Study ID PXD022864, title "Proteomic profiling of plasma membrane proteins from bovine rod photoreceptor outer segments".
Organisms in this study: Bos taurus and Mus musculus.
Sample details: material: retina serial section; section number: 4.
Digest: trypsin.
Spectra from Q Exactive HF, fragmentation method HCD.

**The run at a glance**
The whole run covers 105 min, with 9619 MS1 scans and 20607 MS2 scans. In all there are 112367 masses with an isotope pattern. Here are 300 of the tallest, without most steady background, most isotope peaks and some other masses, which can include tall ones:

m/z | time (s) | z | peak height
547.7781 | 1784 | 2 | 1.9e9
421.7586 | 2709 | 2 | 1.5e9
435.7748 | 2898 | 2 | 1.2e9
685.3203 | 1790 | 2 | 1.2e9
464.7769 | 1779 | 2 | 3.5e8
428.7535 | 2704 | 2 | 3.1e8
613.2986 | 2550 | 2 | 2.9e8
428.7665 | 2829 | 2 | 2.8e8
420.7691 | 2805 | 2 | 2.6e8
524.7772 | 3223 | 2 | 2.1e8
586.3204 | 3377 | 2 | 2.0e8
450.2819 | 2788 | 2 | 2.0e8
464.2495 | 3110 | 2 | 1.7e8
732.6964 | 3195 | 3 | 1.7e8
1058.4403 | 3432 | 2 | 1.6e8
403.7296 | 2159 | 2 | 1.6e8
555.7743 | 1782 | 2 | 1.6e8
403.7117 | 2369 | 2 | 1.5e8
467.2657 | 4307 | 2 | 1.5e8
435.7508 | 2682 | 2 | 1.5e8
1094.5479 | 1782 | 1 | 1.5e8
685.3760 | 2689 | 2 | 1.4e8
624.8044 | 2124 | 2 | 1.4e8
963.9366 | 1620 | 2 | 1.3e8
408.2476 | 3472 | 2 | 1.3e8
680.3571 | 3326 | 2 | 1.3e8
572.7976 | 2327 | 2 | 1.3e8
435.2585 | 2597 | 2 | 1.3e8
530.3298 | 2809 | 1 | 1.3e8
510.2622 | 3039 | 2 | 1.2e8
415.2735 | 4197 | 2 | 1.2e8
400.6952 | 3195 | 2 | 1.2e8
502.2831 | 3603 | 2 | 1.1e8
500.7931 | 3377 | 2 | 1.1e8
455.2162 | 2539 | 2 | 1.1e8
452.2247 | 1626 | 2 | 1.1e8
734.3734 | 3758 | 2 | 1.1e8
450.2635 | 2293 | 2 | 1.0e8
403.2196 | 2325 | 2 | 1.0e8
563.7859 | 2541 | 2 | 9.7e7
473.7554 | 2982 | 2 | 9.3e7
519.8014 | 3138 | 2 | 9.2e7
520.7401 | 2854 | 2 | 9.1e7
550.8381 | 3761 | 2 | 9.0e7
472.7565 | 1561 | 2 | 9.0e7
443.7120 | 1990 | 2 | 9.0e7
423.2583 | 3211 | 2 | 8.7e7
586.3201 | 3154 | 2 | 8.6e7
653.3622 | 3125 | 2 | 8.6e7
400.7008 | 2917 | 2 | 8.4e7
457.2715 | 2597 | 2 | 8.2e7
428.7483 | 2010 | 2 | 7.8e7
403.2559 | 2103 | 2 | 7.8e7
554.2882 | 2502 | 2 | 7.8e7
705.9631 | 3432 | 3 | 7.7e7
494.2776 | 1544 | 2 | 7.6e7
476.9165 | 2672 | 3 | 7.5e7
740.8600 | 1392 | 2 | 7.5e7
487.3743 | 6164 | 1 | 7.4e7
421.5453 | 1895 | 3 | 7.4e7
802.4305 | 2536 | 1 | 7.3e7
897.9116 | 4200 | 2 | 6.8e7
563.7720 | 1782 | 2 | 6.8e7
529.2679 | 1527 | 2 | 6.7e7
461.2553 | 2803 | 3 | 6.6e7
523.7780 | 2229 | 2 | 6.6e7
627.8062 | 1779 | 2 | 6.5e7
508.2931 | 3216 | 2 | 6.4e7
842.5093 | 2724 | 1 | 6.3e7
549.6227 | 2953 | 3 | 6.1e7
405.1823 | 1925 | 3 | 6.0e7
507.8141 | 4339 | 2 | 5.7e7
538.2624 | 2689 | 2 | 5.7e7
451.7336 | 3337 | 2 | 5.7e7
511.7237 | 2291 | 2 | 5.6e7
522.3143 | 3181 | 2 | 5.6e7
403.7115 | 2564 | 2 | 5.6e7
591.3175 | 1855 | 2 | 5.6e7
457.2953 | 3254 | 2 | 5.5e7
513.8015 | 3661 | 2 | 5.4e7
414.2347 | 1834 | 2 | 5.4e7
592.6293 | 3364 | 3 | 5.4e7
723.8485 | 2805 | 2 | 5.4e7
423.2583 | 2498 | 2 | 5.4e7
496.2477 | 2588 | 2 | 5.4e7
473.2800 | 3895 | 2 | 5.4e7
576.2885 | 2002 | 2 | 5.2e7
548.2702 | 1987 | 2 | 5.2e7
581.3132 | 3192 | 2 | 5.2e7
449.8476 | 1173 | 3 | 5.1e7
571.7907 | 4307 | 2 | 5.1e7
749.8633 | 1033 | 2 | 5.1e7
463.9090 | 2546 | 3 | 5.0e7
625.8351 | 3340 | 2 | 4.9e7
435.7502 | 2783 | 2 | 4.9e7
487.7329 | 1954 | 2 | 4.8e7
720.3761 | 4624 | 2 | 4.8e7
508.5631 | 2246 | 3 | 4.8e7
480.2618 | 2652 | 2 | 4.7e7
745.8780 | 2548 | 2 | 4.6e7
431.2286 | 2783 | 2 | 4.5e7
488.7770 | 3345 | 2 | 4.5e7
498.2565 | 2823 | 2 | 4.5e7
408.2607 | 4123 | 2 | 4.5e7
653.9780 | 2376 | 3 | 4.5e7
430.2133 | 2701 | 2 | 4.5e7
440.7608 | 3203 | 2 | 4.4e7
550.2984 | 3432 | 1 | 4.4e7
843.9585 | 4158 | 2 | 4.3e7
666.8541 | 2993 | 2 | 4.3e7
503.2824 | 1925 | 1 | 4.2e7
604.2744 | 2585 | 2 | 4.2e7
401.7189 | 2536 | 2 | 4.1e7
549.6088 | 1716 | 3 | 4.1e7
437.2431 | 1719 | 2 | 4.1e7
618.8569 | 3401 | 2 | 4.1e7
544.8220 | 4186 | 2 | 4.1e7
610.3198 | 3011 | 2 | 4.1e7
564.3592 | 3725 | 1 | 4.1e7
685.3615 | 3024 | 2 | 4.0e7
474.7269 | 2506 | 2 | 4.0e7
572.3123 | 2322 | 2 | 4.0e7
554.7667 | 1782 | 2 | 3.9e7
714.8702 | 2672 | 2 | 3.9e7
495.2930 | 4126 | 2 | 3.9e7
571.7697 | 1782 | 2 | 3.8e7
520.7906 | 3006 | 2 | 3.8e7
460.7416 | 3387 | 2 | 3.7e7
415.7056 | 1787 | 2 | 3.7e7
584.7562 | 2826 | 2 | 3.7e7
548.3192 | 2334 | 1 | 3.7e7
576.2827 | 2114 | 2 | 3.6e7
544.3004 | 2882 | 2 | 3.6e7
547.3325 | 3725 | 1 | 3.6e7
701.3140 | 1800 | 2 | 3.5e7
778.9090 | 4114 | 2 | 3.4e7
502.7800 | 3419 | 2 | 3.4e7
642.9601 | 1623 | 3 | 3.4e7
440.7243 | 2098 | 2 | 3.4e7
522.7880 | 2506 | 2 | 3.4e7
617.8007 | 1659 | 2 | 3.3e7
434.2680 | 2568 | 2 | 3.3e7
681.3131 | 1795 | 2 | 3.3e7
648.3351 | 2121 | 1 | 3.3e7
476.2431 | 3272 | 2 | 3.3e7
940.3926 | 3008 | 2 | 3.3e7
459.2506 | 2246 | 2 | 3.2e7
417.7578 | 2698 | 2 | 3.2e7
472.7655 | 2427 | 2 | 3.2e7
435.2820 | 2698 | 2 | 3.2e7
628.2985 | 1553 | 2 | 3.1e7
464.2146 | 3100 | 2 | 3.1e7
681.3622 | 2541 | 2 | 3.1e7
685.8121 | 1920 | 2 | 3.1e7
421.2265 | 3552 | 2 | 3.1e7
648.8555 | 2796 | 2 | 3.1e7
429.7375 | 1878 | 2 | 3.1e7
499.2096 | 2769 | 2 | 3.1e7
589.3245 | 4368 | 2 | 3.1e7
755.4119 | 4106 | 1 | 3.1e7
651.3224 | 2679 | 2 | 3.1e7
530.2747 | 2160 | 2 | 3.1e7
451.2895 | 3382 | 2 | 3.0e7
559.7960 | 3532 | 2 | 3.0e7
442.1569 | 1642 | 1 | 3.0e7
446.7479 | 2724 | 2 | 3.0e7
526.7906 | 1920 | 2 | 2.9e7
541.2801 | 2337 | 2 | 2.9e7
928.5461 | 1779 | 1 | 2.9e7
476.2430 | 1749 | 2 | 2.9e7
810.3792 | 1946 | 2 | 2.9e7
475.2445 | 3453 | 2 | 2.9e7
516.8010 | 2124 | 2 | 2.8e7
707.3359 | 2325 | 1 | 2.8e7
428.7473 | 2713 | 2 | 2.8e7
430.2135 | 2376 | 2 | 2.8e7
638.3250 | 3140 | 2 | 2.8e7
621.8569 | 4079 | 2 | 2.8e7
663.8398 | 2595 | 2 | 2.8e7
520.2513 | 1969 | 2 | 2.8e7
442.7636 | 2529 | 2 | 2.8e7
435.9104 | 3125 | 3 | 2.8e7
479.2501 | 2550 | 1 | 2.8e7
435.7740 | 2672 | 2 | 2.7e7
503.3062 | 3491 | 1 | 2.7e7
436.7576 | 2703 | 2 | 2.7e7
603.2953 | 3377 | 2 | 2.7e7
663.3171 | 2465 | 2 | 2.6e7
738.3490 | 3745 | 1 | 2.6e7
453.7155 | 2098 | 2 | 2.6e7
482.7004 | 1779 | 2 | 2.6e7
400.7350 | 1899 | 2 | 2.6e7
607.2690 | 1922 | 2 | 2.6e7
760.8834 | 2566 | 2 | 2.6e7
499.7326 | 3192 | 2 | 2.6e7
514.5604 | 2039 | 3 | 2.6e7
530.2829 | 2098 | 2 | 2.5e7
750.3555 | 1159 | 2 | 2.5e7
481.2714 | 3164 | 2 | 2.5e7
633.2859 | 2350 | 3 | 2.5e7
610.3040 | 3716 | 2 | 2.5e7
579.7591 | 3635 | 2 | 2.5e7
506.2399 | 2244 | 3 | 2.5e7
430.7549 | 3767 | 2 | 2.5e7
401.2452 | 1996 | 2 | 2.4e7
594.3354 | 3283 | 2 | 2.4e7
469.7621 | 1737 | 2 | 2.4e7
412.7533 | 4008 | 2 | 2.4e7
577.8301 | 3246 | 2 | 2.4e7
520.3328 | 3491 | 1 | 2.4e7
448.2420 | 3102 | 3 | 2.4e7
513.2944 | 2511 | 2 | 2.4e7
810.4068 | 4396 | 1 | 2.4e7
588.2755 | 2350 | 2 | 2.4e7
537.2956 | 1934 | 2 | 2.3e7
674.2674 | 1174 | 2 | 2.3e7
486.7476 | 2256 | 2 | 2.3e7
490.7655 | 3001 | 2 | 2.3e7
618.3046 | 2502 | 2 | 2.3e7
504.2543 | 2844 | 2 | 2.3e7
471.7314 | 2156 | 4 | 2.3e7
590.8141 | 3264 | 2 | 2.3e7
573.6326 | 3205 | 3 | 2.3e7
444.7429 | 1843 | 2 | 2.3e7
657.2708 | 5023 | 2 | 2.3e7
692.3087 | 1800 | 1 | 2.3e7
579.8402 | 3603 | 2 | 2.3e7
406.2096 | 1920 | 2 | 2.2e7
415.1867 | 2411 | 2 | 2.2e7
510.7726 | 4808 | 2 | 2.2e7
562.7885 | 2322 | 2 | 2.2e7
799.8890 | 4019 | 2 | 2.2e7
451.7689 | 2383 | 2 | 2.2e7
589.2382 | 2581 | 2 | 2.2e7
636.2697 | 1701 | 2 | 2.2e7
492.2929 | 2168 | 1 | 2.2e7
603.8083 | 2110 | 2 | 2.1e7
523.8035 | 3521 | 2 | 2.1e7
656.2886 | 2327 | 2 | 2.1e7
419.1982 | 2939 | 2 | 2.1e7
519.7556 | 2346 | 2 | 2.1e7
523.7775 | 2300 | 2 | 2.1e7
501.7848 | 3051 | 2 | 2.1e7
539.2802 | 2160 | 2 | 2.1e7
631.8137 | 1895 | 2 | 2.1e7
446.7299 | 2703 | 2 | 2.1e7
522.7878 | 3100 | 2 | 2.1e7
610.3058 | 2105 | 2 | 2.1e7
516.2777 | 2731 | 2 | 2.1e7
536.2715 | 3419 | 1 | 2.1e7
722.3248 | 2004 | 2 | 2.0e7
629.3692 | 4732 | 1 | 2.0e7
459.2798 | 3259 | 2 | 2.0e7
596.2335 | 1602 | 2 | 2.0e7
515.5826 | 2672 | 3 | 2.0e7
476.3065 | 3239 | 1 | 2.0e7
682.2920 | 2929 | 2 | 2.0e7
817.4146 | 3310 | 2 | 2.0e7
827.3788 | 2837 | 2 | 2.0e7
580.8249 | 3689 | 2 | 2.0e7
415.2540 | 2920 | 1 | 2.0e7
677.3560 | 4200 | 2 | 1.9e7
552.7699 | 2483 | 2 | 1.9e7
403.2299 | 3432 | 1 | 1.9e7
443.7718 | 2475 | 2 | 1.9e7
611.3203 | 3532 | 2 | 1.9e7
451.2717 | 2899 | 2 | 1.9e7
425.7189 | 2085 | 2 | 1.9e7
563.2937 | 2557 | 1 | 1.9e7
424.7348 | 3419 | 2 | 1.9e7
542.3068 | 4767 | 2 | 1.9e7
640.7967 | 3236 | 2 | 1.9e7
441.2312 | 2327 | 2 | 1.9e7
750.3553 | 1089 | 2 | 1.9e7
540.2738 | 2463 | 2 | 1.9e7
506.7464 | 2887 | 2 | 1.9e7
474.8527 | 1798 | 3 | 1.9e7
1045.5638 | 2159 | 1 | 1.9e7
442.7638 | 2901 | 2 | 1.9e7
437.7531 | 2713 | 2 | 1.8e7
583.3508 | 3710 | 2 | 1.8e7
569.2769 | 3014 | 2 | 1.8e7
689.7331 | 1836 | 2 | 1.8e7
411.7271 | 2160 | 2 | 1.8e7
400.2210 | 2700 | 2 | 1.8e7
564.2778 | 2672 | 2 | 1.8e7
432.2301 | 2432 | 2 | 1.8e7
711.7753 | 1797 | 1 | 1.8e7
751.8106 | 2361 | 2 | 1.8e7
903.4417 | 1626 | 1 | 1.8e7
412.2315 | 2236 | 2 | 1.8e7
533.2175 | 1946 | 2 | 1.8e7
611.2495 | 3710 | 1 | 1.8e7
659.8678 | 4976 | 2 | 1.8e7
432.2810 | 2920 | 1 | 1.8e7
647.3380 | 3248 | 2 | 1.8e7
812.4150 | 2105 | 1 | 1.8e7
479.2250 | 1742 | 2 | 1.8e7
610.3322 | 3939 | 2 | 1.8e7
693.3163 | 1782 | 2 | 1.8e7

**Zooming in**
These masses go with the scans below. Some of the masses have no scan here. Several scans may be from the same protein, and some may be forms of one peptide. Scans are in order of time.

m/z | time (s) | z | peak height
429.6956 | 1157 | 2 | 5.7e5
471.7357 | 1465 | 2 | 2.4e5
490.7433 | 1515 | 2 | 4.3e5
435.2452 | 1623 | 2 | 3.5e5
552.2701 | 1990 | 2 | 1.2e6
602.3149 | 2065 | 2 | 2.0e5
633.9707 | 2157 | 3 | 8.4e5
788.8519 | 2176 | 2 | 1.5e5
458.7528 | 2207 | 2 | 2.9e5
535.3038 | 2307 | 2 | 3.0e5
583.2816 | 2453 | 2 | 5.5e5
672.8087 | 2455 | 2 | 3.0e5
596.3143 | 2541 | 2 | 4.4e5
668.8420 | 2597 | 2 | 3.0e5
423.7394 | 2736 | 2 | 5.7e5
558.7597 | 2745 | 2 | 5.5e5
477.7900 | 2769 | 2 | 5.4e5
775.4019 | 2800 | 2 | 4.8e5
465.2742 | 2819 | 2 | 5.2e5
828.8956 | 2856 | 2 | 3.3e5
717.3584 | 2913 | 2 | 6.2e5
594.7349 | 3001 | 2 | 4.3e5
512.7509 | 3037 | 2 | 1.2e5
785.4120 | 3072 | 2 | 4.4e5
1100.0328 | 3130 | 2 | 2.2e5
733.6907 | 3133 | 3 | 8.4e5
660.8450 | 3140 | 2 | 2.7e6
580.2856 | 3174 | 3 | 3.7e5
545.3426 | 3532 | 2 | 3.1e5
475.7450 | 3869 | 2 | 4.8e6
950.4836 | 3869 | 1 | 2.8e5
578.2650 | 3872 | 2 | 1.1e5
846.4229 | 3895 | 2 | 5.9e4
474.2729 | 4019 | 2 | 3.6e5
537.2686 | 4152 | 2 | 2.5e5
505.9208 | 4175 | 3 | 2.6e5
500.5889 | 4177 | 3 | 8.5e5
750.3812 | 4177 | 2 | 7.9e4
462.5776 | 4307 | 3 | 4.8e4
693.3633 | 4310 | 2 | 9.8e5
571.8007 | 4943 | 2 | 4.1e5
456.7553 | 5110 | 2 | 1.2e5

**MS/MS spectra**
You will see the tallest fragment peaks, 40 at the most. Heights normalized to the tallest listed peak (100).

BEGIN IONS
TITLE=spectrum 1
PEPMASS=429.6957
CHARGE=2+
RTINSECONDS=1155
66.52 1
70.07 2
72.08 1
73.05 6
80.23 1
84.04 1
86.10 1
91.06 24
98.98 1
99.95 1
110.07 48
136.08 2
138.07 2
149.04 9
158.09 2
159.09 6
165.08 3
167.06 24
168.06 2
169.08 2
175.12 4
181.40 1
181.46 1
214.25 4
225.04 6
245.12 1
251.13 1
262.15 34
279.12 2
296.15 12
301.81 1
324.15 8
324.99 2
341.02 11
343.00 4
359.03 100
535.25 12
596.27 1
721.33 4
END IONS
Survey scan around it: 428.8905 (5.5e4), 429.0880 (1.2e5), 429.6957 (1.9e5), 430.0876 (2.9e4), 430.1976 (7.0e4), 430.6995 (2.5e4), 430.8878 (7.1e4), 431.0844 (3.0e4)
What each peak is: imm(H) at 110.07, y1-NH3 at 158.09, imm(W) at 159.09, y1 at 175.12, y2-NH3 at 245.12, y2 at 262.15, a2 at 296.15, b2 at 324.15, y5 at 535.25, y6 at 721.33
Best hit: HWSDASR 0.98

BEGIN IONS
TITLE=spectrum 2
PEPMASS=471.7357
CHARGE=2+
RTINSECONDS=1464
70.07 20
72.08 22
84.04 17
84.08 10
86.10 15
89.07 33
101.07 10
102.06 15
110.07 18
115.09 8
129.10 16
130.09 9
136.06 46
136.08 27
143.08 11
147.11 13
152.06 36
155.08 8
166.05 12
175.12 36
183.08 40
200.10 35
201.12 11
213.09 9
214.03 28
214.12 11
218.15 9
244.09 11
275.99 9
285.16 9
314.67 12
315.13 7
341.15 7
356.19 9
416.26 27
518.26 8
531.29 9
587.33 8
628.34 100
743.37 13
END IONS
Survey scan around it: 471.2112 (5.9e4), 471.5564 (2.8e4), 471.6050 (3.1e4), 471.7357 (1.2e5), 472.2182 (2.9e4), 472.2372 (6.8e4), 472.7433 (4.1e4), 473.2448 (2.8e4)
What each peak is: imm(P) at 70.07, imm(Q-NH3) at 84.04, imm(L/I) at 86.10, imm(Q) at 101.07, y1 at 175.12, b2-NH3 at 183.08, b2 at 200.10, int(DP) at 213.09, int(QD) at 244.09, y5^2 at 314.67, b3 at 315.13, int(QDP) at 341.15, y3 at 416.26, y4 at 531.29, y5 at 628.34, y6 at 743.37
Best hit: AQDPDQLR 0.99

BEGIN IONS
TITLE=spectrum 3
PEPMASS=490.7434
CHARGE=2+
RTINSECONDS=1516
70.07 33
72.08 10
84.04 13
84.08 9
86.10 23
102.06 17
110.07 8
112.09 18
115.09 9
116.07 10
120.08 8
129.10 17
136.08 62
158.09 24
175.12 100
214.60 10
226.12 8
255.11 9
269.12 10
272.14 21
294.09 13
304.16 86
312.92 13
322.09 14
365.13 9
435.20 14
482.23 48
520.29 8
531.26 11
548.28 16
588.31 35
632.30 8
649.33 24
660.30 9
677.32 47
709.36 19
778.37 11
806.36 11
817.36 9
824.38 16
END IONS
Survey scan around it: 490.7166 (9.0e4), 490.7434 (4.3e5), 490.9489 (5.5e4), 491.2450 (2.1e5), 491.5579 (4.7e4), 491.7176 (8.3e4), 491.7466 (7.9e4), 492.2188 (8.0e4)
What each peak is: imm(E-H2O) at 84.04, imm(L/I) at 86.10, imm(E) at 102.06, imm(R-NH3) at 112.09, imm(Y) at 136.08, y1-NH3 at 158.09, y1 at 175.12, b2-NH3 at 255.11, b2 at 272.14, y2 at 304.16, b3 at 435.20, prec-NH3^2 at 482.23, a4 at 520.29, b4-NH3 at 531.26, b4 at 548.28, a5 at 649.33, b5-NH3 at 660.30, b5 at 677.32, y5 at 709.36, a6 at 778.37, b6 at 806.36, y6 at 824.38
Best hit: RDYIEER 0.98

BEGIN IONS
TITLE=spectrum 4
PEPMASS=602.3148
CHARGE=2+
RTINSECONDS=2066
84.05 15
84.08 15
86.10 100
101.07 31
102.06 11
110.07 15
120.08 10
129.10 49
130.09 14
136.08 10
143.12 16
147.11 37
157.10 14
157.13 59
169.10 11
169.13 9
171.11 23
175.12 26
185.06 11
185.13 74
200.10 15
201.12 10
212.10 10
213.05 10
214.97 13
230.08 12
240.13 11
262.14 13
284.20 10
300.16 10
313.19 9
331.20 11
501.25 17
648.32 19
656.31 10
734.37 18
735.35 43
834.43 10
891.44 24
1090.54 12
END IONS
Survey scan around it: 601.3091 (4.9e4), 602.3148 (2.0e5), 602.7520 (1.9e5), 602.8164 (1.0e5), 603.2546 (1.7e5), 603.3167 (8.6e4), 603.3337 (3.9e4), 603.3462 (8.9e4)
What each peak is: imm(Q-NH3) at 84.05, imm(K-NH3) at 84.08, imm(L/I) at 86.10, imm(Q) at 101.07, y1-H2O at 129.10, y1-NH3 at 130.09, y1 at 147.11, int(GV) at 157.10, a2 at 157.13, b2 at 185.13, int(AQ) at 200.10, int(SI) at 201.12, y2 at 262.14, b3 at 313.19, y10-H2O^2 at 501.25, y6 at 648.32, y7 at 735.35, y8 at 834.43, y9 at 891.44, y11 at 1090.54
Best hit: IAQGVSGSIQ[+0.9840]DK 0.95

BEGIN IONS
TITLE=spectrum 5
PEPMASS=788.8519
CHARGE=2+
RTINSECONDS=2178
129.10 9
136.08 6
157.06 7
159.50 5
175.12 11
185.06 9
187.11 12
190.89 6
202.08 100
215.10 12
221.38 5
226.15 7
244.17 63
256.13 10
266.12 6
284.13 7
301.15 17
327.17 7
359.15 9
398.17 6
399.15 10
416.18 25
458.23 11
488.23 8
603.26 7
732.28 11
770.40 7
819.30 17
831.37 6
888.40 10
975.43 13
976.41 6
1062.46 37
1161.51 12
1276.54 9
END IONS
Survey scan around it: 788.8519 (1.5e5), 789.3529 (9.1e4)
What each peak is: y1-H2O at 129.10, b2-NH3 at 185.06, int(VS) at 187.11, b2 at 202.08, int(VD) at 215.10, y2-H2O at 226.15, y2 at 244.17, b3-NH3 at 284.13, b3 at 301.15, b4-H2O at 398.17, b4-NH3 at 399.15, b4 at 416.18, y4 at 488.23, y5 at 603.26, y7 at 831.37, y8 at 888.40, y9 at 975.43, y10 at 1062.46, y11 at 1161.51, y12 at 1276.54
Best hit: SNVDVSSGVEDEDPK 0.99

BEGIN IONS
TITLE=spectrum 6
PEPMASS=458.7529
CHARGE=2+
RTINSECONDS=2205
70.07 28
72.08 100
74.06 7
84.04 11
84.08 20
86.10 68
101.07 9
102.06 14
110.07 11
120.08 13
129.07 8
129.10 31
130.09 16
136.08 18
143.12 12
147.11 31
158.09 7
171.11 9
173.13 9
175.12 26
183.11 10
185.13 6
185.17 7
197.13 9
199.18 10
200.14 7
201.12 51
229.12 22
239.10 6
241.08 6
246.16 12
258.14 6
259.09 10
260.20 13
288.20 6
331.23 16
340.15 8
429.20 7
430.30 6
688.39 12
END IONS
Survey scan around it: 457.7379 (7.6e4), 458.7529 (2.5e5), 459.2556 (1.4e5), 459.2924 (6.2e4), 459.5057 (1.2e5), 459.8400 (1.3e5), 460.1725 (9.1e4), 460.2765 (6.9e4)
What each peak is: imm(V) at 72.08, imm(E-H2O) at 84.04, imm(K-NH3) at 84.08, imm(L/I) at 86.10, imm(E) at 102.06, y1-H2O at 129.10, y1-NH3 at 130.09, int(VA-CO) at 143.12, y1 at 147.11, int(VA) at 171.11, int(AL) at 185.13, a2 at 201.12, b2 at 229.12, int(EE-H2O) at 241.08, int(EE) at 259.09, y2 at 260.20, y3 at 331.23, b3-H2O at 340.15, int(EEVA) at 429.20, y4 at 430.30, y6 at 688.39
Best hit: VEEEVALK 0.99

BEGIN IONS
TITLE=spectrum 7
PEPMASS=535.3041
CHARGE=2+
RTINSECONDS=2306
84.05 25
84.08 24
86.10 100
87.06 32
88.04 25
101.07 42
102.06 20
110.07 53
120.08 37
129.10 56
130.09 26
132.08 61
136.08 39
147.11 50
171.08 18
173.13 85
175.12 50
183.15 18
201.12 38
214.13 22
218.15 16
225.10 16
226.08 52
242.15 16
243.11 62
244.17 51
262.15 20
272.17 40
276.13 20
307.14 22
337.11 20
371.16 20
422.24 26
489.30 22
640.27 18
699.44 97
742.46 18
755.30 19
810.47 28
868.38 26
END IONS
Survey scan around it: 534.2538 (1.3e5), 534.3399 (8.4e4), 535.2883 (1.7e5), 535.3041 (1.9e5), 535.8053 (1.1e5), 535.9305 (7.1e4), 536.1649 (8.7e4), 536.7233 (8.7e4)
What each peak is: imm(Q-NH3) at 84.05, imm(K-NH3) at 84.08, imm(L/I) at 86.10, a1 at 87.06, imm(Q) at 101.07, y1-H2O at 129.10, y1-NH3 at 130.09, y1 at 147.11, b2-H2O at 225.10, b2-NH3 at 226.08, int(LGA) at 242.15, b2 at 243.11, y5 at 489.30, y7 at 699.44, y8-NH3 at 810.47
Best hit: NQQPLGATIK 0.90

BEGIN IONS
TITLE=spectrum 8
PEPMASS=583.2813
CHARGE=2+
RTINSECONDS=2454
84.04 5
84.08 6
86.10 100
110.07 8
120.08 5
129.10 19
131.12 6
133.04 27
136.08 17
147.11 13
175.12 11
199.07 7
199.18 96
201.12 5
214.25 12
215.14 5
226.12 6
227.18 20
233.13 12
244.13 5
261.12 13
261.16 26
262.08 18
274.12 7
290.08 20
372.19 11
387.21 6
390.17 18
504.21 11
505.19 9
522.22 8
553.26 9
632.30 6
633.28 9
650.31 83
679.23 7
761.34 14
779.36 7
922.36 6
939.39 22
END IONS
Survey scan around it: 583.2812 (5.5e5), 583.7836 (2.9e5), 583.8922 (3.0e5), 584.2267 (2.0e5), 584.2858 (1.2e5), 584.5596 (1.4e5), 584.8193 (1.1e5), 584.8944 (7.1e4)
What each peak is: imm(E-H2O) at 84.04, imm(K-NH3) at 84.08, imm(L/I) at 86.10, y1-H2O at 129.10, imm(C(cam)) at 133.04, imm(Y) at 136.08, y1 at 147.11, a2 at 199.18, b2 at 227.18, int(PY-CO) at 233.13, y2-NH3 at 244.13, int(PY) at 261.12, y2 at 261.16, int(C[+57.0215]E-CO) at 262.08, int(LC[+57.0215]) at 274.12, int(C[+57.0215]E) at 290.08, y3-H2O at 372.19, b3 at 387.21, int(EPY) at 390.17, int(PYEN) at 504.21, y4 at 553.26, y5-H2O at 632.30, y5-NH3 at 633.28, y5 at 650.31, y6-H2O at 761.34, y6 at 779.36, y7-NH3 at 922.36, y7 at 939.39
Best hit: LLC[+57.0215]EPYENK 0.99

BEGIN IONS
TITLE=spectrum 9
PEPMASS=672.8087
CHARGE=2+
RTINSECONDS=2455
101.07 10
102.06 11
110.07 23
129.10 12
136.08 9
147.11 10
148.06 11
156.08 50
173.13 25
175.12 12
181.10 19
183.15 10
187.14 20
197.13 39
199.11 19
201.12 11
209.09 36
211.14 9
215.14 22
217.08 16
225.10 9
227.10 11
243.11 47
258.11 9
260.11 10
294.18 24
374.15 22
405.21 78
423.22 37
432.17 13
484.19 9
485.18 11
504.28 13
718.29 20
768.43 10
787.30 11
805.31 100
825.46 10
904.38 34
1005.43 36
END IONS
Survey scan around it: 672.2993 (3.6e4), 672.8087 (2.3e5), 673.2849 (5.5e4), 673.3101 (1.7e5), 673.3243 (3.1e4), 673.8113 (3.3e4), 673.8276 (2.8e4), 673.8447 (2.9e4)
What each peak is: imm(Q) at 101.07, a1 at 102.06, imm(H) at 110.07, y1 at 156.08, int(TV-CO) at 173.13, int(PI-CO) at 183.15, int(IT-CO) at 187.14, int(IT-H2O) at 197.13, a2 at 199.11, int(TV) at 201.12, b2-H2O at 209.09, int(PI) at 211.14, int(IT) at 215.14, int(SE) at 217.08, y2-H2O at 225.10, b2 at 227.10, y2 at 243.11, int(EQ) at 258.11, int(QM) at 260.11, y3 at 374.15, b4-H2O at 423.22, int(SSEQ) at 432.17, y4-H2O at 484.19, y4-NH3 at 485.18, y6 at 718.29, y7-H2O at 787.30, y7 at 805.31, y8 at 904.38, y9 at 1005.43
Best hit: EPITVSSEQMSH 0.99

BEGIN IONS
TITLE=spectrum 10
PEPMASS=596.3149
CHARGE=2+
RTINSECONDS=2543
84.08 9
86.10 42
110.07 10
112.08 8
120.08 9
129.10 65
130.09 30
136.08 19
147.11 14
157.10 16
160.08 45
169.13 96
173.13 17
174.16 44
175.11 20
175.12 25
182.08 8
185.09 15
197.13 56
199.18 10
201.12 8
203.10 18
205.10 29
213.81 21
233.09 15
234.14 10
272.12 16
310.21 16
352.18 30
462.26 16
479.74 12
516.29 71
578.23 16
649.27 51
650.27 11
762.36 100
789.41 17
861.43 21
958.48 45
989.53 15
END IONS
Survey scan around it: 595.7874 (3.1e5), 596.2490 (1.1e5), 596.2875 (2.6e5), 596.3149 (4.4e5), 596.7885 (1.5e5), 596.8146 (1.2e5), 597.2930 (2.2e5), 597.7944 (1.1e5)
What each peak is: imm(K-NH3) at 84.08, imm(L/I) at 86.10, y1-H2O at 129.10, y1-NH3 at 130.09, y1 at 147.11, a2 at 175.11, b2-H2O at 185.09, b2 at 203.10, y2 at 234.14, b3-H2O at 272.12, y4 at 462.26, y7 at 789.41, b9 at 958.48, y9 at 989.53
Best hit: TTSLNNVDLSK 0.99

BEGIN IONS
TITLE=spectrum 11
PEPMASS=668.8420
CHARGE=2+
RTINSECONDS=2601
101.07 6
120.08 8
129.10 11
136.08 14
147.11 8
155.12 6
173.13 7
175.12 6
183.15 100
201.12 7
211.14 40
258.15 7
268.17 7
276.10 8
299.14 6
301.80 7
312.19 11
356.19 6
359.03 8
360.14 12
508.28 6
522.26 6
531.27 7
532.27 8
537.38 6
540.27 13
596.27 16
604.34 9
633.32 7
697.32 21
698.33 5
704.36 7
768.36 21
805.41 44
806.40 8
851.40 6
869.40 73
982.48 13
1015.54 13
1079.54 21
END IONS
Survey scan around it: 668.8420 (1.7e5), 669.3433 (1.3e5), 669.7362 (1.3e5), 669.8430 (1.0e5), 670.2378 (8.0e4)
What each peak is: y1-H2O at 129.10, y1 at 147.11, b3 at 258.15, int(GIP) at 268.17, int(PIT) at 312.19, y11-H2O^2 at 531.27, y6-CH4SO at 532.27, y11^2 at 540.27, y6 at 596.27, y7-CH4SO at 633.32, y7 at 697.32, y8 at 768.36, y9-CH4SO at 805.41, y9-H2O at 851.40, y9 at 869.40, y10 at 982.48, y11-CH4SO at 1015.54, y11 at 1079.54
Best hit: SGIPITATGTM[+15.9949]GSK 0.99

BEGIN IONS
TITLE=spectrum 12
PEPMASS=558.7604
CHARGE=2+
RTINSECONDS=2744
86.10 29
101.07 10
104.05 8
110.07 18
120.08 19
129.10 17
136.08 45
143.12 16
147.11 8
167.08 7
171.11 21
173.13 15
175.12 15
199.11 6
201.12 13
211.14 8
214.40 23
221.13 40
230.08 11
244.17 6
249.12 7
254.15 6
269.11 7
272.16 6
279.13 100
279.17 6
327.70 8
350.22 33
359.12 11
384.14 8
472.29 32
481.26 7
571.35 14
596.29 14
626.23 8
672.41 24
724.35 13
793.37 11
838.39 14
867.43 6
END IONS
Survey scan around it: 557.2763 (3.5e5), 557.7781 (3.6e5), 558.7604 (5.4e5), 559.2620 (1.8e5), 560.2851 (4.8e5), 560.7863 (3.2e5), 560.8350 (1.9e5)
What each peak is: imm(L/I) at 86.10, imm(Q) at 101.07, imm(M) at 104.05, imm(H) at 110.07, imm(Y) at 136.08, int(HM) at 269.11, y2 at 279.13, b3 at 350.22, int(HMD) at 384.14, b4 at 481.26, b5 at 596.29, b6 at 724.35, b7 at 838.39
Best hit: VLHMDQNPY 0.98

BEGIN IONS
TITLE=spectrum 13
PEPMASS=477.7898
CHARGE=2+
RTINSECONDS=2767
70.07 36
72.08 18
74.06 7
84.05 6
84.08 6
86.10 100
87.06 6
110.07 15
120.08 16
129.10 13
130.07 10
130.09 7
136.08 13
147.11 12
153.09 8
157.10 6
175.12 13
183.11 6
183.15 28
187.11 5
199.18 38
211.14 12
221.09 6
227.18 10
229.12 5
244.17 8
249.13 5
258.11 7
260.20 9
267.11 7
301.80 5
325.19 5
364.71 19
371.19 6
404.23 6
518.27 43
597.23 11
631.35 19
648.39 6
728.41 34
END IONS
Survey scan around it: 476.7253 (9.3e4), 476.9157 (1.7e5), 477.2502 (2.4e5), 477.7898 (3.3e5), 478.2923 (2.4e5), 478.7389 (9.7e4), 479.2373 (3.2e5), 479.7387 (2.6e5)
What each peak is: imm(P) at 70.07, imm(L/I) at 86.10, imm(N) at 87.06, y1 at 175.12, int(LP-CO) at 183.15, a2 at 199.18, int(LP) at 211.14, b2 at 227.18, int(PLN) at 325.19, y7^2 at 364.71, y4 at 404.23, y5 at 518.27, y6 at 631.35, y7 at 728.41
Best hit: ILPLNSAAR 0.75; or LLPLATNGR 0.25
Different peptides fit this precursor.

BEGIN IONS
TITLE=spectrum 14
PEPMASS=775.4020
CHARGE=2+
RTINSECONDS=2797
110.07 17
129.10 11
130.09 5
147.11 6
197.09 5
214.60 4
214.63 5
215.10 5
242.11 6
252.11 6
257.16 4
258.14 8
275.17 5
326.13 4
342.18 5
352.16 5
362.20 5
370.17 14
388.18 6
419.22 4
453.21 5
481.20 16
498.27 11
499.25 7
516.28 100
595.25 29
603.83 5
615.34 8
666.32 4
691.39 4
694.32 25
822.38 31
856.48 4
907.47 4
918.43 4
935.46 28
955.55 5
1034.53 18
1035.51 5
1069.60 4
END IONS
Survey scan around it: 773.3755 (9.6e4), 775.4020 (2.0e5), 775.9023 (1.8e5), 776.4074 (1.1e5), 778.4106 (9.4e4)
What each peak is: imm(H) at 110.07, y1-H2O at 129.10, y1-NH3 at 130.09, y1 at 147.11, b2-H2O at 197.09, b2 at 215.10, int(PGS) at 242.11, int(HN) at 252.11, y2-H2O at 257.16, y2-NH3 at 258.14, y2 at 275.17, b3-H2O at 326.13, int(NVQ) at 342.18, y3 at 362.20, int(PGSQ) at 370.17, y4 at 419.22, a4 at 453.21, b4 at 481.20, y5-H2O at 498.27, y5-NH3 at 499.25, y5 at 516.28, b5 at 595.25, y11^2 at 603.83, y6 at 615.34, a6 at 666.32, b6 at 694.32, b7 at 822.38, y8 at 856.48, a8 at 907.47, b8-NH3 at 918.43, b8 at 935.46, y9 at 955.55, b9 at 1034.53, y10 at 1069.60
Best hit: [+42.0106]-ATEHNVQLVPGSQK 0.99

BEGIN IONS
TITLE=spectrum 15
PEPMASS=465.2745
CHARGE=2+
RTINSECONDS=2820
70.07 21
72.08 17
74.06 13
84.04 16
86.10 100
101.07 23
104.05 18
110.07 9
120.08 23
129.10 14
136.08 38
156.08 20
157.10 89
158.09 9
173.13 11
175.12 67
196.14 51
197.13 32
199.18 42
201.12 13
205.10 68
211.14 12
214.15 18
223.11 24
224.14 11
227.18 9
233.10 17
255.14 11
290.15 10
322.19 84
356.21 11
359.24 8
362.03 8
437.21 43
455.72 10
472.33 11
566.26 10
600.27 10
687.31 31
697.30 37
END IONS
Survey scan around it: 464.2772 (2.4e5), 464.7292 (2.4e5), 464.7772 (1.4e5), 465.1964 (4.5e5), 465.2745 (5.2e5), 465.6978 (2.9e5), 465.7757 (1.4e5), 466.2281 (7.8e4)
What each peak is: imm(E-H2O) at 84.04, imm(L/I) at 86.10, imm(Q) at 101.07, y1-NH3 at 158.09, a2 at 173.13, y1 at 175.12, b2 at 201.12, y6-H2O^2 at 356.21, y3 at 359.24, y4 at 472.33
Best hit: LSQELALR 0.98

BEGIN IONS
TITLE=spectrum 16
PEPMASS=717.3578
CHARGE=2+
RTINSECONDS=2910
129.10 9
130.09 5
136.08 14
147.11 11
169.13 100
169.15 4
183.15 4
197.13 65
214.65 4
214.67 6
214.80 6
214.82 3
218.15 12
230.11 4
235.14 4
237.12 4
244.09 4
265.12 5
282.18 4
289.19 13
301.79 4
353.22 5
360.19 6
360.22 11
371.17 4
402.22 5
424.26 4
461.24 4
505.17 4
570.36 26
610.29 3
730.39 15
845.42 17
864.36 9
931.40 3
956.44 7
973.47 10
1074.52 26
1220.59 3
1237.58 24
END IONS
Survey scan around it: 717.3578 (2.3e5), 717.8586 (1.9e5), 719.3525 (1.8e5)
What each peak is: y1-H2O at 129.10, y1-NH3 at 130.09, imm(Y) at 136.08, y1 at 147.11, a2 at 169.13, b2 at 197.13, y2 at 218.15, int(TQ) at 230.11, int(YT-CO) at 237.12, int(QD) at 244.09, int(YT) at 265.12, int(PLA) at 282.18, y3 at 289.19, int(PLAA) at 353.22, y4 at 360.22, int(C[+57.0215]PL) at 371.17, int(PLAAA) at 424.26, b4 at 461.24, int(TQDC[+57.0215]) at 505.17, y6 at 570.36, y11-H2O^2 at 610.29, y7 at 730.39, y8 at 845.42, b7 at 864.36, y9-NH3 at 956.44, y9 at 973.47, y10 at 1074.52, y11 at 1237.58
Best hit: PVYTQDC[+57.0215]PLAAAK 0.99

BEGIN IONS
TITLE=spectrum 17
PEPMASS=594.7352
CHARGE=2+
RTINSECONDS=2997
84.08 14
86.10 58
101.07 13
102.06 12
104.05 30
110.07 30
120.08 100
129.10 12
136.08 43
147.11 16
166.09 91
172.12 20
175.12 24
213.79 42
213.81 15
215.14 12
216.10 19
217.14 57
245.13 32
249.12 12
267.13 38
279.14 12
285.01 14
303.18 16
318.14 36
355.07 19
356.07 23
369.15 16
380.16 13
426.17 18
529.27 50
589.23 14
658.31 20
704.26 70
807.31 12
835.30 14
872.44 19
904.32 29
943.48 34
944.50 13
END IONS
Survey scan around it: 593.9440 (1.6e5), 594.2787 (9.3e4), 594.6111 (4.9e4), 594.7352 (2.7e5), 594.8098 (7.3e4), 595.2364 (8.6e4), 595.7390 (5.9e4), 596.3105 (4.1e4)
What each peak is: imm(M) at 104.05, imm(H) at 110.07, imm(F) at 120.08, imm(Y) at 136.08, y1 at 166.09, y2-H2O at 249.12, y2 at 267.13, b4 at 369.15, b5 at 426.17, b6 at 589.23, b7 at 704.26, a8 at 807.31, b8 at 835.30, b9-H2O at 904.32
Best hit: SGSHGYDMSTF 0.99

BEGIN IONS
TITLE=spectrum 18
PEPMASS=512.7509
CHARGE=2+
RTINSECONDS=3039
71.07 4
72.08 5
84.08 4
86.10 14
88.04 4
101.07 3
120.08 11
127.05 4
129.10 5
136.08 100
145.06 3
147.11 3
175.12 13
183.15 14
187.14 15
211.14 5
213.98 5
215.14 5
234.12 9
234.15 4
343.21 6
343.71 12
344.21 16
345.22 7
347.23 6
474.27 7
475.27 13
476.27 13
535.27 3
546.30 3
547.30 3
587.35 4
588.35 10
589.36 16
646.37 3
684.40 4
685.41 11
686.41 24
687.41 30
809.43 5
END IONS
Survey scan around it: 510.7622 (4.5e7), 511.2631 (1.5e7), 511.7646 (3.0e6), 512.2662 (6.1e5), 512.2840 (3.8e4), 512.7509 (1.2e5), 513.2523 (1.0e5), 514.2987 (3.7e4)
What each peak is: imm(V) at 72.08, imm(K-NH3) at 84.08, imm(L/I) at 86.10, imm(D) at 88.04, imm(F) at 120.08, y1-H2O at 129.10, y1 at 147.11, a2 at 234.12, y2 at 234.15, y5 at 535.27
Best hit: NFDISVDSK 0.90

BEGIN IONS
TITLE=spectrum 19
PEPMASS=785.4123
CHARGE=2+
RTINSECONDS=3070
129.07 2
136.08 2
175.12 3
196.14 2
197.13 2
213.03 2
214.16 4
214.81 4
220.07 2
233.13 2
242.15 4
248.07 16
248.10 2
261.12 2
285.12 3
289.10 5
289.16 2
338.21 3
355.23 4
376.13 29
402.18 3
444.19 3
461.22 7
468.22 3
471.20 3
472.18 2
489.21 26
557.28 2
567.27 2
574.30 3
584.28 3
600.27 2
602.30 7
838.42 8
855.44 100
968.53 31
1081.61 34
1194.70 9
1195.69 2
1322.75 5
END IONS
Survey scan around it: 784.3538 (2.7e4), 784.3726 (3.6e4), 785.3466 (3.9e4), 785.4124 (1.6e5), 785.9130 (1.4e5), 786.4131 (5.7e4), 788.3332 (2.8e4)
What each peak is: y1 at 175.12, int(QI-CO) at 214.16, a2 at 220.07, int(QI) at 242.15, b2 at 248.07, int(C[+57.0215]Q) at 289.10, y2 at 289.16, int(QII) at 355.23, b3 at 376.13, int(C[+57.0215]QI) at 402.18, a4 at 461.22, int(PQNQ) at 468.22, b4-H2O at 471.20, b4-NH3 at 472.18, b4 at 489.21, a5 at 574.30, b5-H2O at 584.28, b5 at 602.30, y7-NH3 at 838.42, y7 at 855.44, y8 at 968.53, y9 at 1081.61, y10 at 1194.70, y11 at 1322.75
Best hit: SC[+57.0215]QIIIPQNQVNR 0.99

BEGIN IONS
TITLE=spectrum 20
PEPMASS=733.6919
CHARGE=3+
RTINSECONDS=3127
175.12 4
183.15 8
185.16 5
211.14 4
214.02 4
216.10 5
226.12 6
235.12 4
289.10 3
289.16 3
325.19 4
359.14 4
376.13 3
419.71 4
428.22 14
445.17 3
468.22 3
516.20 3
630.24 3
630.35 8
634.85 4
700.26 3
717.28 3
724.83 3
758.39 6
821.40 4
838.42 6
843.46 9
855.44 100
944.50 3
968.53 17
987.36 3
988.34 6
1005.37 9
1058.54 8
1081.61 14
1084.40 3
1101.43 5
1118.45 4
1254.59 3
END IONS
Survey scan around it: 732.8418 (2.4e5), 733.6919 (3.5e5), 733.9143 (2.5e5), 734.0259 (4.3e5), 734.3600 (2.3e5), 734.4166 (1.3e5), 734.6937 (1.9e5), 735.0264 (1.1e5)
Against scan 19, this peptide measures about 629.24 Da heavier. Recurring here: scan 19's y1, y2, y7, y8 and y9. Moved by the same mass: that scan's b3 to 1005.37 (b9 here), b4 to 1118.45 (b10 here).
What each peak is: y1 at 175.12, int(IP-CO) at 183.15, int(IP) at 211.14, b2 at 216.10, int(PQ) at 226.12, int(C[+57.0215]Q) at 289.10, y2 at 289.16, int(SC[+57.0215]Q) at 376.13, y7-NH3^2 at 419.71, y7^2 at 428.22, b4 at 445.17, int(PQNQ) at 468.22, b5 at 516.20, b6 at 630.24, b7-NH3 at 700.26, b7 at 717.28, y6 at 758.39, y7-NH3 at 838.42, y7 at 855.44, y8 at 968.53, b9-H2O at 987.36, b9-NH3 at 988.34, b9 at 1005.37, y9 at 1081.61, b10-NH3 at 1101.43, b10 at 1118.45
Best hit: NTNDANSC[+57.0215]QIIIPQNQVNR 0.99

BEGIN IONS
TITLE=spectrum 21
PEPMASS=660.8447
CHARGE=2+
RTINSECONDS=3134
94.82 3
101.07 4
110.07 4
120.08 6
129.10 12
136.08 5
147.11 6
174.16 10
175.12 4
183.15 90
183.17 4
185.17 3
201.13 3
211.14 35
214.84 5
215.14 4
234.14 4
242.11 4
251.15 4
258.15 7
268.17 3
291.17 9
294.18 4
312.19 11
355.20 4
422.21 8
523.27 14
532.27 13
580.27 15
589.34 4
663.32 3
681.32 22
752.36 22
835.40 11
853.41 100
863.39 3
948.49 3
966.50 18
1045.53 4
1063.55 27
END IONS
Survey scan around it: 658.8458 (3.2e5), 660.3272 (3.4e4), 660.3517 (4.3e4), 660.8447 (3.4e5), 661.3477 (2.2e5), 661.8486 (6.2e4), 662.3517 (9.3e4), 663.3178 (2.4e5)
Relative to scan 11, the neutral mass is about 15.99 Da lighter. Shared peaks include that scan's b3 and y1. Shifted by that mass: scan 11's y6 to 580.27, y7 to 681.32, y8 to 752.36, y9 to 853.41, y10 to 966.50.
What each peak is: y1-H2O at 129.10, y1 at 147.11, int(IP-CO) at 183.15, int(IP) at 211.14, int(IT) at 215.14, y2 at 234.14, b3 at 258.15, int(GIP) at 268.17, y3 at 291.17, int(PIT-H2O) at 294.18, int(PIT) at 312.19, b4 at 355.20, y4 at 422.21, y11-H2O^2 at 523.27, y11^2 at 532.27, y6 at 580.27, y7-H2O at 663.32, y7 at 681.32, y8 at 752.36, y9-H2O at 835.40, y9 at 853.41, y10-H2O at 948.49, y10 at 966.50, y11-H2O at 1045.53, y11 at 1063.55
Best hit: SGIPITATGTMGSK 0.99

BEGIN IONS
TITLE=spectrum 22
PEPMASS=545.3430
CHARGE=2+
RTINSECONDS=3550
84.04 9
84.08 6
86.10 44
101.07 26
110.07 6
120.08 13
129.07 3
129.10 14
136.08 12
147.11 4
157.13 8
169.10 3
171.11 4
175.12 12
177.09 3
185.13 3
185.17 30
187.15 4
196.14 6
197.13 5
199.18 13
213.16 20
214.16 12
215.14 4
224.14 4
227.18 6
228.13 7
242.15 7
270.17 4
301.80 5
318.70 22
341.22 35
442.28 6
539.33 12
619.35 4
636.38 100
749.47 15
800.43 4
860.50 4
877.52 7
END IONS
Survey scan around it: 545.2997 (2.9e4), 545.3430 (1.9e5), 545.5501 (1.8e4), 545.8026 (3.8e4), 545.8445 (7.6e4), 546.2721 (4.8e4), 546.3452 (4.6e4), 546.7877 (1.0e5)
What each peak is: imm(Q-NH3) at 84.04, imm(L/I) at 86.10, imm(Q) at 101.07, int(PA) at 169.10, int(AV) at 171.11, y1 at 175.12, a2 at 185.17, b2 at 213.16, int(QL-CO) at 214.16, int(VQ) at 228.13, int(QL) at 242.15, y5^2 at 270.17, y6^2 at 318.70, b3 at 341.22, y4 at 442.28, y5 at 539.33, y6-NH3 at 619.35, y6 at 636.38, y7 at 749.47, y8-NH3 at 860.50, y8 at 877.52
Best hit: LVQLPPPAVR 0.99

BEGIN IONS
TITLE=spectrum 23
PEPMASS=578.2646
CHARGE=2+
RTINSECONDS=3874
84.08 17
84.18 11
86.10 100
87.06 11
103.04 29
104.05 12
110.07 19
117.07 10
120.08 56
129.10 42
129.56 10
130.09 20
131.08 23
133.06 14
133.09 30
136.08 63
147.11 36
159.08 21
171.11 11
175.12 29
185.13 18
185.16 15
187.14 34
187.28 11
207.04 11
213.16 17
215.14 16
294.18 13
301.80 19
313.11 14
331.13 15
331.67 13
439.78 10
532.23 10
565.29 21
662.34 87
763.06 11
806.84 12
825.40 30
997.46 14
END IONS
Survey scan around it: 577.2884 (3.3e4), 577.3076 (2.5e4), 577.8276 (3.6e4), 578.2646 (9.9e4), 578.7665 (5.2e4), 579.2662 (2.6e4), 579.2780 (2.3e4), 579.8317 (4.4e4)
What each peak is: imm(F) at 120.08, a2 at 131.08, imm(Y) at 136.08, b2 at 159.08, y1 at 175.12, b4-H2O at 313.11, b4 at 331.13, y5^2 at 331.67, y4 at 565.29, y5 at 662.34, y6 at 825.40, y8 at 997.46
Best hit: GTGDYPWGFR 0.99

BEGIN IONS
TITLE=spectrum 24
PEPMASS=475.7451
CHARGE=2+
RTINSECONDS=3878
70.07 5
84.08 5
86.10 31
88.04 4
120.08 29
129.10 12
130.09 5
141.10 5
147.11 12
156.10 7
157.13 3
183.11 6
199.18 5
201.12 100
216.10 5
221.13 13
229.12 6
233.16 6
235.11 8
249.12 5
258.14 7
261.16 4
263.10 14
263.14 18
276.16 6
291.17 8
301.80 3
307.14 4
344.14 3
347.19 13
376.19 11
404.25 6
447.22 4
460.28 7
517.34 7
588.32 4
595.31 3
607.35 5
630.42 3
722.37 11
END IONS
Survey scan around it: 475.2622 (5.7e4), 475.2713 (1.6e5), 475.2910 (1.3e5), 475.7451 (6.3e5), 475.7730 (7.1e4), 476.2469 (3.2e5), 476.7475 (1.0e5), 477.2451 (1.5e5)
What each peak is: imm(K-NH3) at 84.08, imm(L/I) at 86.10, a1 at 88.04, imm(F) at 120.08, y1-H2O at 129.10, y1-NH3 at 130.09, y1 at 147.11, a2 at 201.12, b2 at 229.12, int(FL-CO) at 233.16, int(DF-CO) at 235.11, y2-H2O at 258.14, int(FL) at 261.16, int(DF) at 263.10, y2 at 276.16, b3 at 344.14, y3 at 347.19, int(IDF) at 376.19, int(DFLA) at 447.22, y4 at 460.28, y5 at 607.35, y6 at 722.37
Best hit: DIDFLAEK 0.99

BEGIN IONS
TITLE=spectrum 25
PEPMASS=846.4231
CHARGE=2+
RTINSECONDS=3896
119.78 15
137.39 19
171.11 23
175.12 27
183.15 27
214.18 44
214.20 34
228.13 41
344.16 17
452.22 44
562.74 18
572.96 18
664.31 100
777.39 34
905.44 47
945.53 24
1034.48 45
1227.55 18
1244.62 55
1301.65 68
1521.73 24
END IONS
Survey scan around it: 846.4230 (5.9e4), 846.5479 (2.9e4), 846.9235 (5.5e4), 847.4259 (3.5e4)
What each peak is: b2 at 171.11, y1 at 175.12, b3 at 228.13, y3 at 452.22, y5 at 664.31, y6 at 777.39, y7 at 905.44, y8 at 1034.48, y10 at 1244.62, y11 at 1301.65, y13 at 1521.73
Best hit: VAGYGPIEQLPDYNR 0.99

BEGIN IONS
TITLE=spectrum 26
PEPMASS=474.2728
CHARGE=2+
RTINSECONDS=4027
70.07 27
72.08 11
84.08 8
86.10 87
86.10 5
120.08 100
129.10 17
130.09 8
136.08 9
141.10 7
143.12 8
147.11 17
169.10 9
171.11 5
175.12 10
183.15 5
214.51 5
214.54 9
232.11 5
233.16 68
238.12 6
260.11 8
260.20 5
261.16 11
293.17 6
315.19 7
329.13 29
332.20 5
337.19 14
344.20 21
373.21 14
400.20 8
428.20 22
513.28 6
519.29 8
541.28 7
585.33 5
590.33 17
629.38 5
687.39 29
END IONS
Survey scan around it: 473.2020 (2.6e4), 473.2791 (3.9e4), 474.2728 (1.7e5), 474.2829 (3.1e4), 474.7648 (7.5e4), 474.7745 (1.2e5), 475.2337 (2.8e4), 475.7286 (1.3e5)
What each peak is: imm(P) at 70.07, imm(V) at 72.08, imm(K-NH3) at 84.08, imm(L/I) at 86.10, imm(F) at 120.08, y1-H2O at 129.10, y1-NH3 at 130.09, int(PA-CO) at 141.10, y1 at 147.11, int(PA) at 169.10, int(C[+57.0215]V-CO) at 232.11, a2 at 233.16, int(C[+57.0215]V) at 260.11, y2 at 260.20, b2 at 261.16, int(PAC[+57.0215]) at 329.13, y6^2 at 344.20, int(PAC[+57.0215]V) at 428.20, y4 at 519.29, int(PAC[+57.0215]VL) at 541.28, y5 at 590.33, y6 at 687.39
Best hit: LFPAC[+57.0215]VLK 0.98

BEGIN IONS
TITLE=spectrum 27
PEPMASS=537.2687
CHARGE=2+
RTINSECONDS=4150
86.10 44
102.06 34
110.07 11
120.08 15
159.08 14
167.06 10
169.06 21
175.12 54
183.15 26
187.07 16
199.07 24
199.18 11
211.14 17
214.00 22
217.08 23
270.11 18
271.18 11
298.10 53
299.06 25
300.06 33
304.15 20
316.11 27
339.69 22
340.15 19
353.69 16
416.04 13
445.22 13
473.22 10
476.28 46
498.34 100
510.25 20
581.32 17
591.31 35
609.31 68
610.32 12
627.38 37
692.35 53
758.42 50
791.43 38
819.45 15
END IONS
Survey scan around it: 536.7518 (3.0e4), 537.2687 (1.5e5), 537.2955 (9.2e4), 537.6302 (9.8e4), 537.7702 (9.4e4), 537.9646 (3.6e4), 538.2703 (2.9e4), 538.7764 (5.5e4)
What each peak is: imm(L/I) at 86.10, imm(E) at 102.06, a2 at 159.08, b2-H2O at 169.06, y1 at 175.12, b2 at 187.07, y2-NH3 at 271.18, b3-H2O at 298.10, b3 at 316.11, y4 at 498.34, y5 at 627.38, y6 at 758.42
Best hit: [+42.0106]-GSEMEPLLR 0.99

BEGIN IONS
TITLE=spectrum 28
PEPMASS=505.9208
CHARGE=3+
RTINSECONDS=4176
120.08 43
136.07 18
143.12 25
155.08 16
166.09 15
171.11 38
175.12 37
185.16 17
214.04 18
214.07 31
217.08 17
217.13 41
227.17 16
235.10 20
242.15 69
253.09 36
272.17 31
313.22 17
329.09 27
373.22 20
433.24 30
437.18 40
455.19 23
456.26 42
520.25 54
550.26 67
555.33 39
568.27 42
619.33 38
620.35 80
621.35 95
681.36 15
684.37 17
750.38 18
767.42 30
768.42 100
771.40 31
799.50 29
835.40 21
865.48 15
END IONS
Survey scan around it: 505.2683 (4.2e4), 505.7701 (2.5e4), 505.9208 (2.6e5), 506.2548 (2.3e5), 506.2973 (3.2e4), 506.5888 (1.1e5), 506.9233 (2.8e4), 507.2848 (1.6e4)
What each peak is: y1 at 175.12, b2 at 253.09, y2 at 272.17, y3 at 373.22, b4-H2O at 437.18, b4 at 455.19, y4-CH4SO at 456.26, y4 at 520.25, b5-H2O at 550.26, y5-CH4SO at 555.33, b5 at 568.27, y5 at 619.33, b6 at 681.36, y6-CH4SO at 684.37, b7-H2O at 750.38, y7-CH4SO at 771.40, y7 at 835.40
Best hit: DHTTLLSEVM[+15.9949]TPR 0.99

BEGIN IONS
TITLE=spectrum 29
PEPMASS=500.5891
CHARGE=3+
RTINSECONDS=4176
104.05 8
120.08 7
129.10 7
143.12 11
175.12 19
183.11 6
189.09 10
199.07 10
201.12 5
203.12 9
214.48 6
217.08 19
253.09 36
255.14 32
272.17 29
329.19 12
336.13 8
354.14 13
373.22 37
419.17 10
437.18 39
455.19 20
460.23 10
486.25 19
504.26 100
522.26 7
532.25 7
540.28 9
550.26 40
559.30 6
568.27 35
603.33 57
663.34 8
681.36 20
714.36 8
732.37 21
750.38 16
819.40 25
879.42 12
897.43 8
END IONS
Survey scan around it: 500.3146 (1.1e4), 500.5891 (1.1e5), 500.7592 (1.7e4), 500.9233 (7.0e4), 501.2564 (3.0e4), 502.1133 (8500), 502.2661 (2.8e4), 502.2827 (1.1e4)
Against scan 28, this peptide measures about 16.00 Da lighter. Recurring here: scan 28's b2, b4, b5, b6, y1, y2 and y3. Moved by the same mass: scan 28's y4 to 504.26, y5 to 603.33, y7 to 819.40.
What each peak is: imm(M) at 104.05, y1 at 175.12, int(LS-H2O) at 183.11, int(SE-CO) at 189.09, int(SE-H2O) at 199.07, int(LS) at 201.12, int(SE) at 217.08, b2 at 253.09, y2-NH3 at 255.14, y2 at 272.17, b3-H2O at 336.13, b3 at 354.14, y3 at 373.22, b4-H2O at 437.18, b4 at 455.19, y4-H2O at 486.25, y4 at 504.26, a5 at 540.28, b5-H2O at 550.26, b5 at 568.27, y5 at 603.33, b6-H2O at 663.34, b6 at 681.36, y6-H2O at 714.36, y6 at 732.37, b7-H2O at 750.38, y7 at 819.40, b8-H2O at 879.42, b8 at 897.43
Best hit: DHTTLLSEVMTPR 0.99

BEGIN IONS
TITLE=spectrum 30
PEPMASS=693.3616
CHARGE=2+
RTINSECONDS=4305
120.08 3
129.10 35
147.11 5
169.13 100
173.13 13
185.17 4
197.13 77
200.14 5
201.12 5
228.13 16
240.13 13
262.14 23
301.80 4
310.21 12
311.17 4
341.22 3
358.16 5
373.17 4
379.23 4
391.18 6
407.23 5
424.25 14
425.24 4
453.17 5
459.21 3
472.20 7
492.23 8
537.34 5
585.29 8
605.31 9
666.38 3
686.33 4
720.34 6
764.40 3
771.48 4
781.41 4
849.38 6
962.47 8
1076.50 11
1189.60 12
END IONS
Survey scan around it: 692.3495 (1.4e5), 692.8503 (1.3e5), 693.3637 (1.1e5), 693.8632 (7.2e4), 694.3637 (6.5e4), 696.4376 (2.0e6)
What each peak is: a2 at 169.13, b2 at 197.13, int(IN-CO) at 200.14, int(IN) at 228.13, y2 at 262.14, b3 at 310.21, int(INI) at 341.22, int(IED) at 358.16, y3-H2O at 373.17, y3 at 391.18, b4-NH3 at 407.23, b4 at 424.25, int(EDLT) at 459.21, int(NIED) at 472.20, y4 at 492.23, b5 at 537.34, y5 at 605.31, b6 at 666.38, y6 at 720.34, b7 at 781.41, y7 at 849.38, y8 at 962.47, y9 at 1076.50, y10 at 1189.60
Best hit: PVINIEDLTEKD 0.99

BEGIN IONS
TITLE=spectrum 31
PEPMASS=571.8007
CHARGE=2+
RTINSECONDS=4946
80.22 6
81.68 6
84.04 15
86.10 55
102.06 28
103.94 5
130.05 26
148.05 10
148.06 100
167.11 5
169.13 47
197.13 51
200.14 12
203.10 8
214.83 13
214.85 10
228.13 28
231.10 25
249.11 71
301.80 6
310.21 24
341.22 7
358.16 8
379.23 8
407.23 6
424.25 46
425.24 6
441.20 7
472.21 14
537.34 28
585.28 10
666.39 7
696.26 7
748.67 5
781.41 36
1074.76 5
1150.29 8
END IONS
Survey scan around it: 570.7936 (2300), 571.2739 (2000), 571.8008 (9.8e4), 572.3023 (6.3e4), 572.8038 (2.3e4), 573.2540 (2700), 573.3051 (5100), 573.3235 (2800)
Relative to scan 30, this peptide measures about 243.12 Da lighter. The peaks in common include that scan's b2, b3, b4, b5, b6 and b7. Moved by the same mass: scan 30's y3 to 148.06 (y1 here), y4 to 249.11 (y2 here).
What each peak is: imm(E-H2O) at 84.04, imm(L/I) at 86.10, imm(E) at 102.06, y1-H2O at 130.05, y1 at 148.06, a2 at 169.13, b2 at 197.13, int(IN-CO) at 200.14, int(IN) at 228.13, y2-H2O at 231.10, y2 at 249.11, b3 at 310.21, int(INI) at 341.22, int(IED) at 358.16, b4-NH3 at 407.23, b4 at 424.25, int(NIED) at 472.21, b5 at 537.34, b6 at 666.39, b7 at 781.41
Best hit: PVINIEDLTE 0.99

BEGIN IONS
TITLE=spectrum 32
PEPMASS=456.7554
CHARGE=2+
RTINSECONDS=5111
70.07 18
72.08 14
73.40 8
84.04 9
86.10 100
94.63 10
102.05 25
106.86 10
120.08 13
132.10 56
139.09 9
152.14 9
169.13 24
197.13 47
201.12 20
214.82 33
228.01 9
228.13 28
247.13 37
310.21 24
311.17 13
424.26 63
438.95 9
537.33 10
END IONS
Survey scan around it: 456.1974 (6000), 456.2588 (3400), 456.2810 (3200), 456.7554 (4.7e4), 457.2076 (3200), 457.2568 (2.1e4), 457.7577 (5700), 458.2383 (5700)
Relative to scan 31, this peptide measures about 230.09 Da lighter. The peaks in common include scan 31's b2, b3, b4 and b5.
What each peak is: imm(P) at 70.07, imm(V) at 72.08, imm(E-H2O) at 84.04, imm(L/I) at 86.10, imm(E) at 102.05, y1 at 132.10, a2 at 169.13, b2 at 197.13, int(IN) at 228.13, y2 at 247.13, b3 at 310.21, b4 at 424.26, b5 at 537.33
Best hit: PVINIEDL 0.99

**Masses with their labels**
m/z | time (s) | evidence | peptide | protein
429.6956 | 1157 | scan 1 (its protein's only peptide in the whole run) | HWSDASR | PKM2 (rests on one peptide)
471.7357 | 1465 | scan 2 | AQDPDQLR | Dpp3
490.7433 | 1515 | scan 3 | RDYIEER | Gngt1 (or a close relative)
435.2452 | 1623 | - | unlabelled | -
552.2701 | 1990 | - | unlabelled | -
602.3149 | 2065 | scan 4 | IAQGVSGSIQ[+0.9840]DK | Impdh1
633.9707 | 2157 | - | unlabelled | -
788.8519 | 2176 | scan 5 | SNVDVSSGVEDEDPK | Pitpnm3
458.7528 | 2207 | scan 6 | VEEEVALK | Ppp3cc
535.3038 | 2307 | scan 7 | NQQPLGATIK | Mpp4
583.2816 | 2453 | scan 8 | LLC[+57.0215]EPYENK | Prom1
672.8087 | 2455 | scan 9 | EPITVSSEQMSH | Ca2
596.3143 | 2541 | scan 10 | TTSLNNVDLSK | Pdzph1
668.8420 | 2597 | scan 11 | SGIPITATGTM[+15.9949]GSK | Impdh1
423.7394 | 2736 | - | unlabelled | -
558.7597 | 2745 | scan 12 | VLHMDQNPY | Gdi2
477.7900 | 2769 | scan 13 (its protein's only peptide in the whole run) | ILPLNSAAR (uncertain) | Tmem150c, if the peptide is right (rests on one peptide)
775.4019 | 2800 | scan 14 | [+42.0106]-ATEHNVQLVPGSQK | Cabp4
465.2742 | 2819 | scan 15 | LSQELALR | Pdzph1
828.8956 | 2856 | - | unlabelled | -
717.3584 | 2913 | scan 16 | PVYTQDC[+57.0215]PLAAAK | Aars1
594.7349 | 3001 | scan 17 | SGSHGYDMSTF | Snap91
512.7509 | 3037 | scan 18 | NFDISVDSK | a variant or close relative of Prom1
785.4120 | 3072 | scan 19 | SC[+57.0215]QIIIPQNQVNR | Gdi2 (or a close relative)
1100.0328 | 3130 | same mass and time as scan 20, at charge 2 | NTNDANSC[+57.0215]QIIIPQNQVNR | Gdi2 (or a close relative)
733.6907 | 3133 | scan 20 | NTNDANSC[+57.0215]QIIIPQNQVNR | Gdi2 (or a close relative)
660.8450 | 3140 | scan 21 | SGIPITATGTMGSK | Impdh1
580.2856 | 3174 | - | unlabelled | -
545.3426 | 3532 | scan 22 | LVQLPPPAVR | Pcmtd2
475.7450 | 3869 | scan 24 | DIDFLAEK | Impdh1
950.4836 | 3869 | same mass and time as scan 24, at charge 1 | DIDFLAEK | Impdh1
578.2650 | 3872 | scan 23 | GTGDYPWGFR | Pdzph1
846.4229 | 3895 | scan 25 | VAGYGPIEQLPDYNR | Uqcrc1
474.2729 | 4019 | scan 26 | LFPAC[+57.0215]VLK | Ddx1
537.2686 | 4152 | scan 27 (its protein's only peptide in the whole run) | [+42.0106]-GSEMEPLLR | Ttc8 (rests on one peptide)
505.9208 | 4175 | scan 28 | DHTTLLSEVM[+15.9949]TPR | Impdh1
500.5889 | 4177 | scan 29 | DHTTLLSEVMTPR | Impdh1
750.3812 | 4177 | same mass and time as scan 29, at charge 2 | DHTTLLSEVMTPR | Impdh1
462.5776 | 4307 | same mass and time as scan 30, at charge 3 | PVINIEDLTEKD | Gngt1
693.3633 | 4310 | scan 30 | PVINIEDLTEKD | Gngt1
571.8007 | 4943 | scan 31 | PVINIEDLTE | Gngt1
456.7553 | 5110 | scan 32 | PVINIEDL | Gngt1

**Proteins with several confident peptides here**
- Scans 3, 30, 31 and 32: 4 peptides of Guanine nucleotide-binding protein G(T) subunit gamma-T1 (Gngt1, Q61012). These scans cover residues 2-13 and 41-47 of its 74 residues. 1 of the peptides could also come from a close relative.
- Scans 4, 11, 21, 24, 28 and 29: 4 peptides of Inosine-5'-monophosphate dehydrogenase 1 (Impdh1, P50096). These scans cover residues 140-153, 162-182 and 439-450 of its 514 residues.
- Scans 8 and 18: 2 peptides of Prominin-1 (Prom1, O54990) or of its close relatives.
- Scans 10, 15 and 23: 3 peptides of Uncharacterized protein (Pdzph1, Q8BGR1). These scans cover residues 380-390, 792-799 and 911-920 of its 1238 residues.
- Scans 12, 19 and 20: 3 peptides of Rab GDP dissociation inhibitor beta (Gdi2, Q61598). These scans cover residues 30-38 and 310-328 of its 445 residues. 2 of the peptides could also come from a close relative.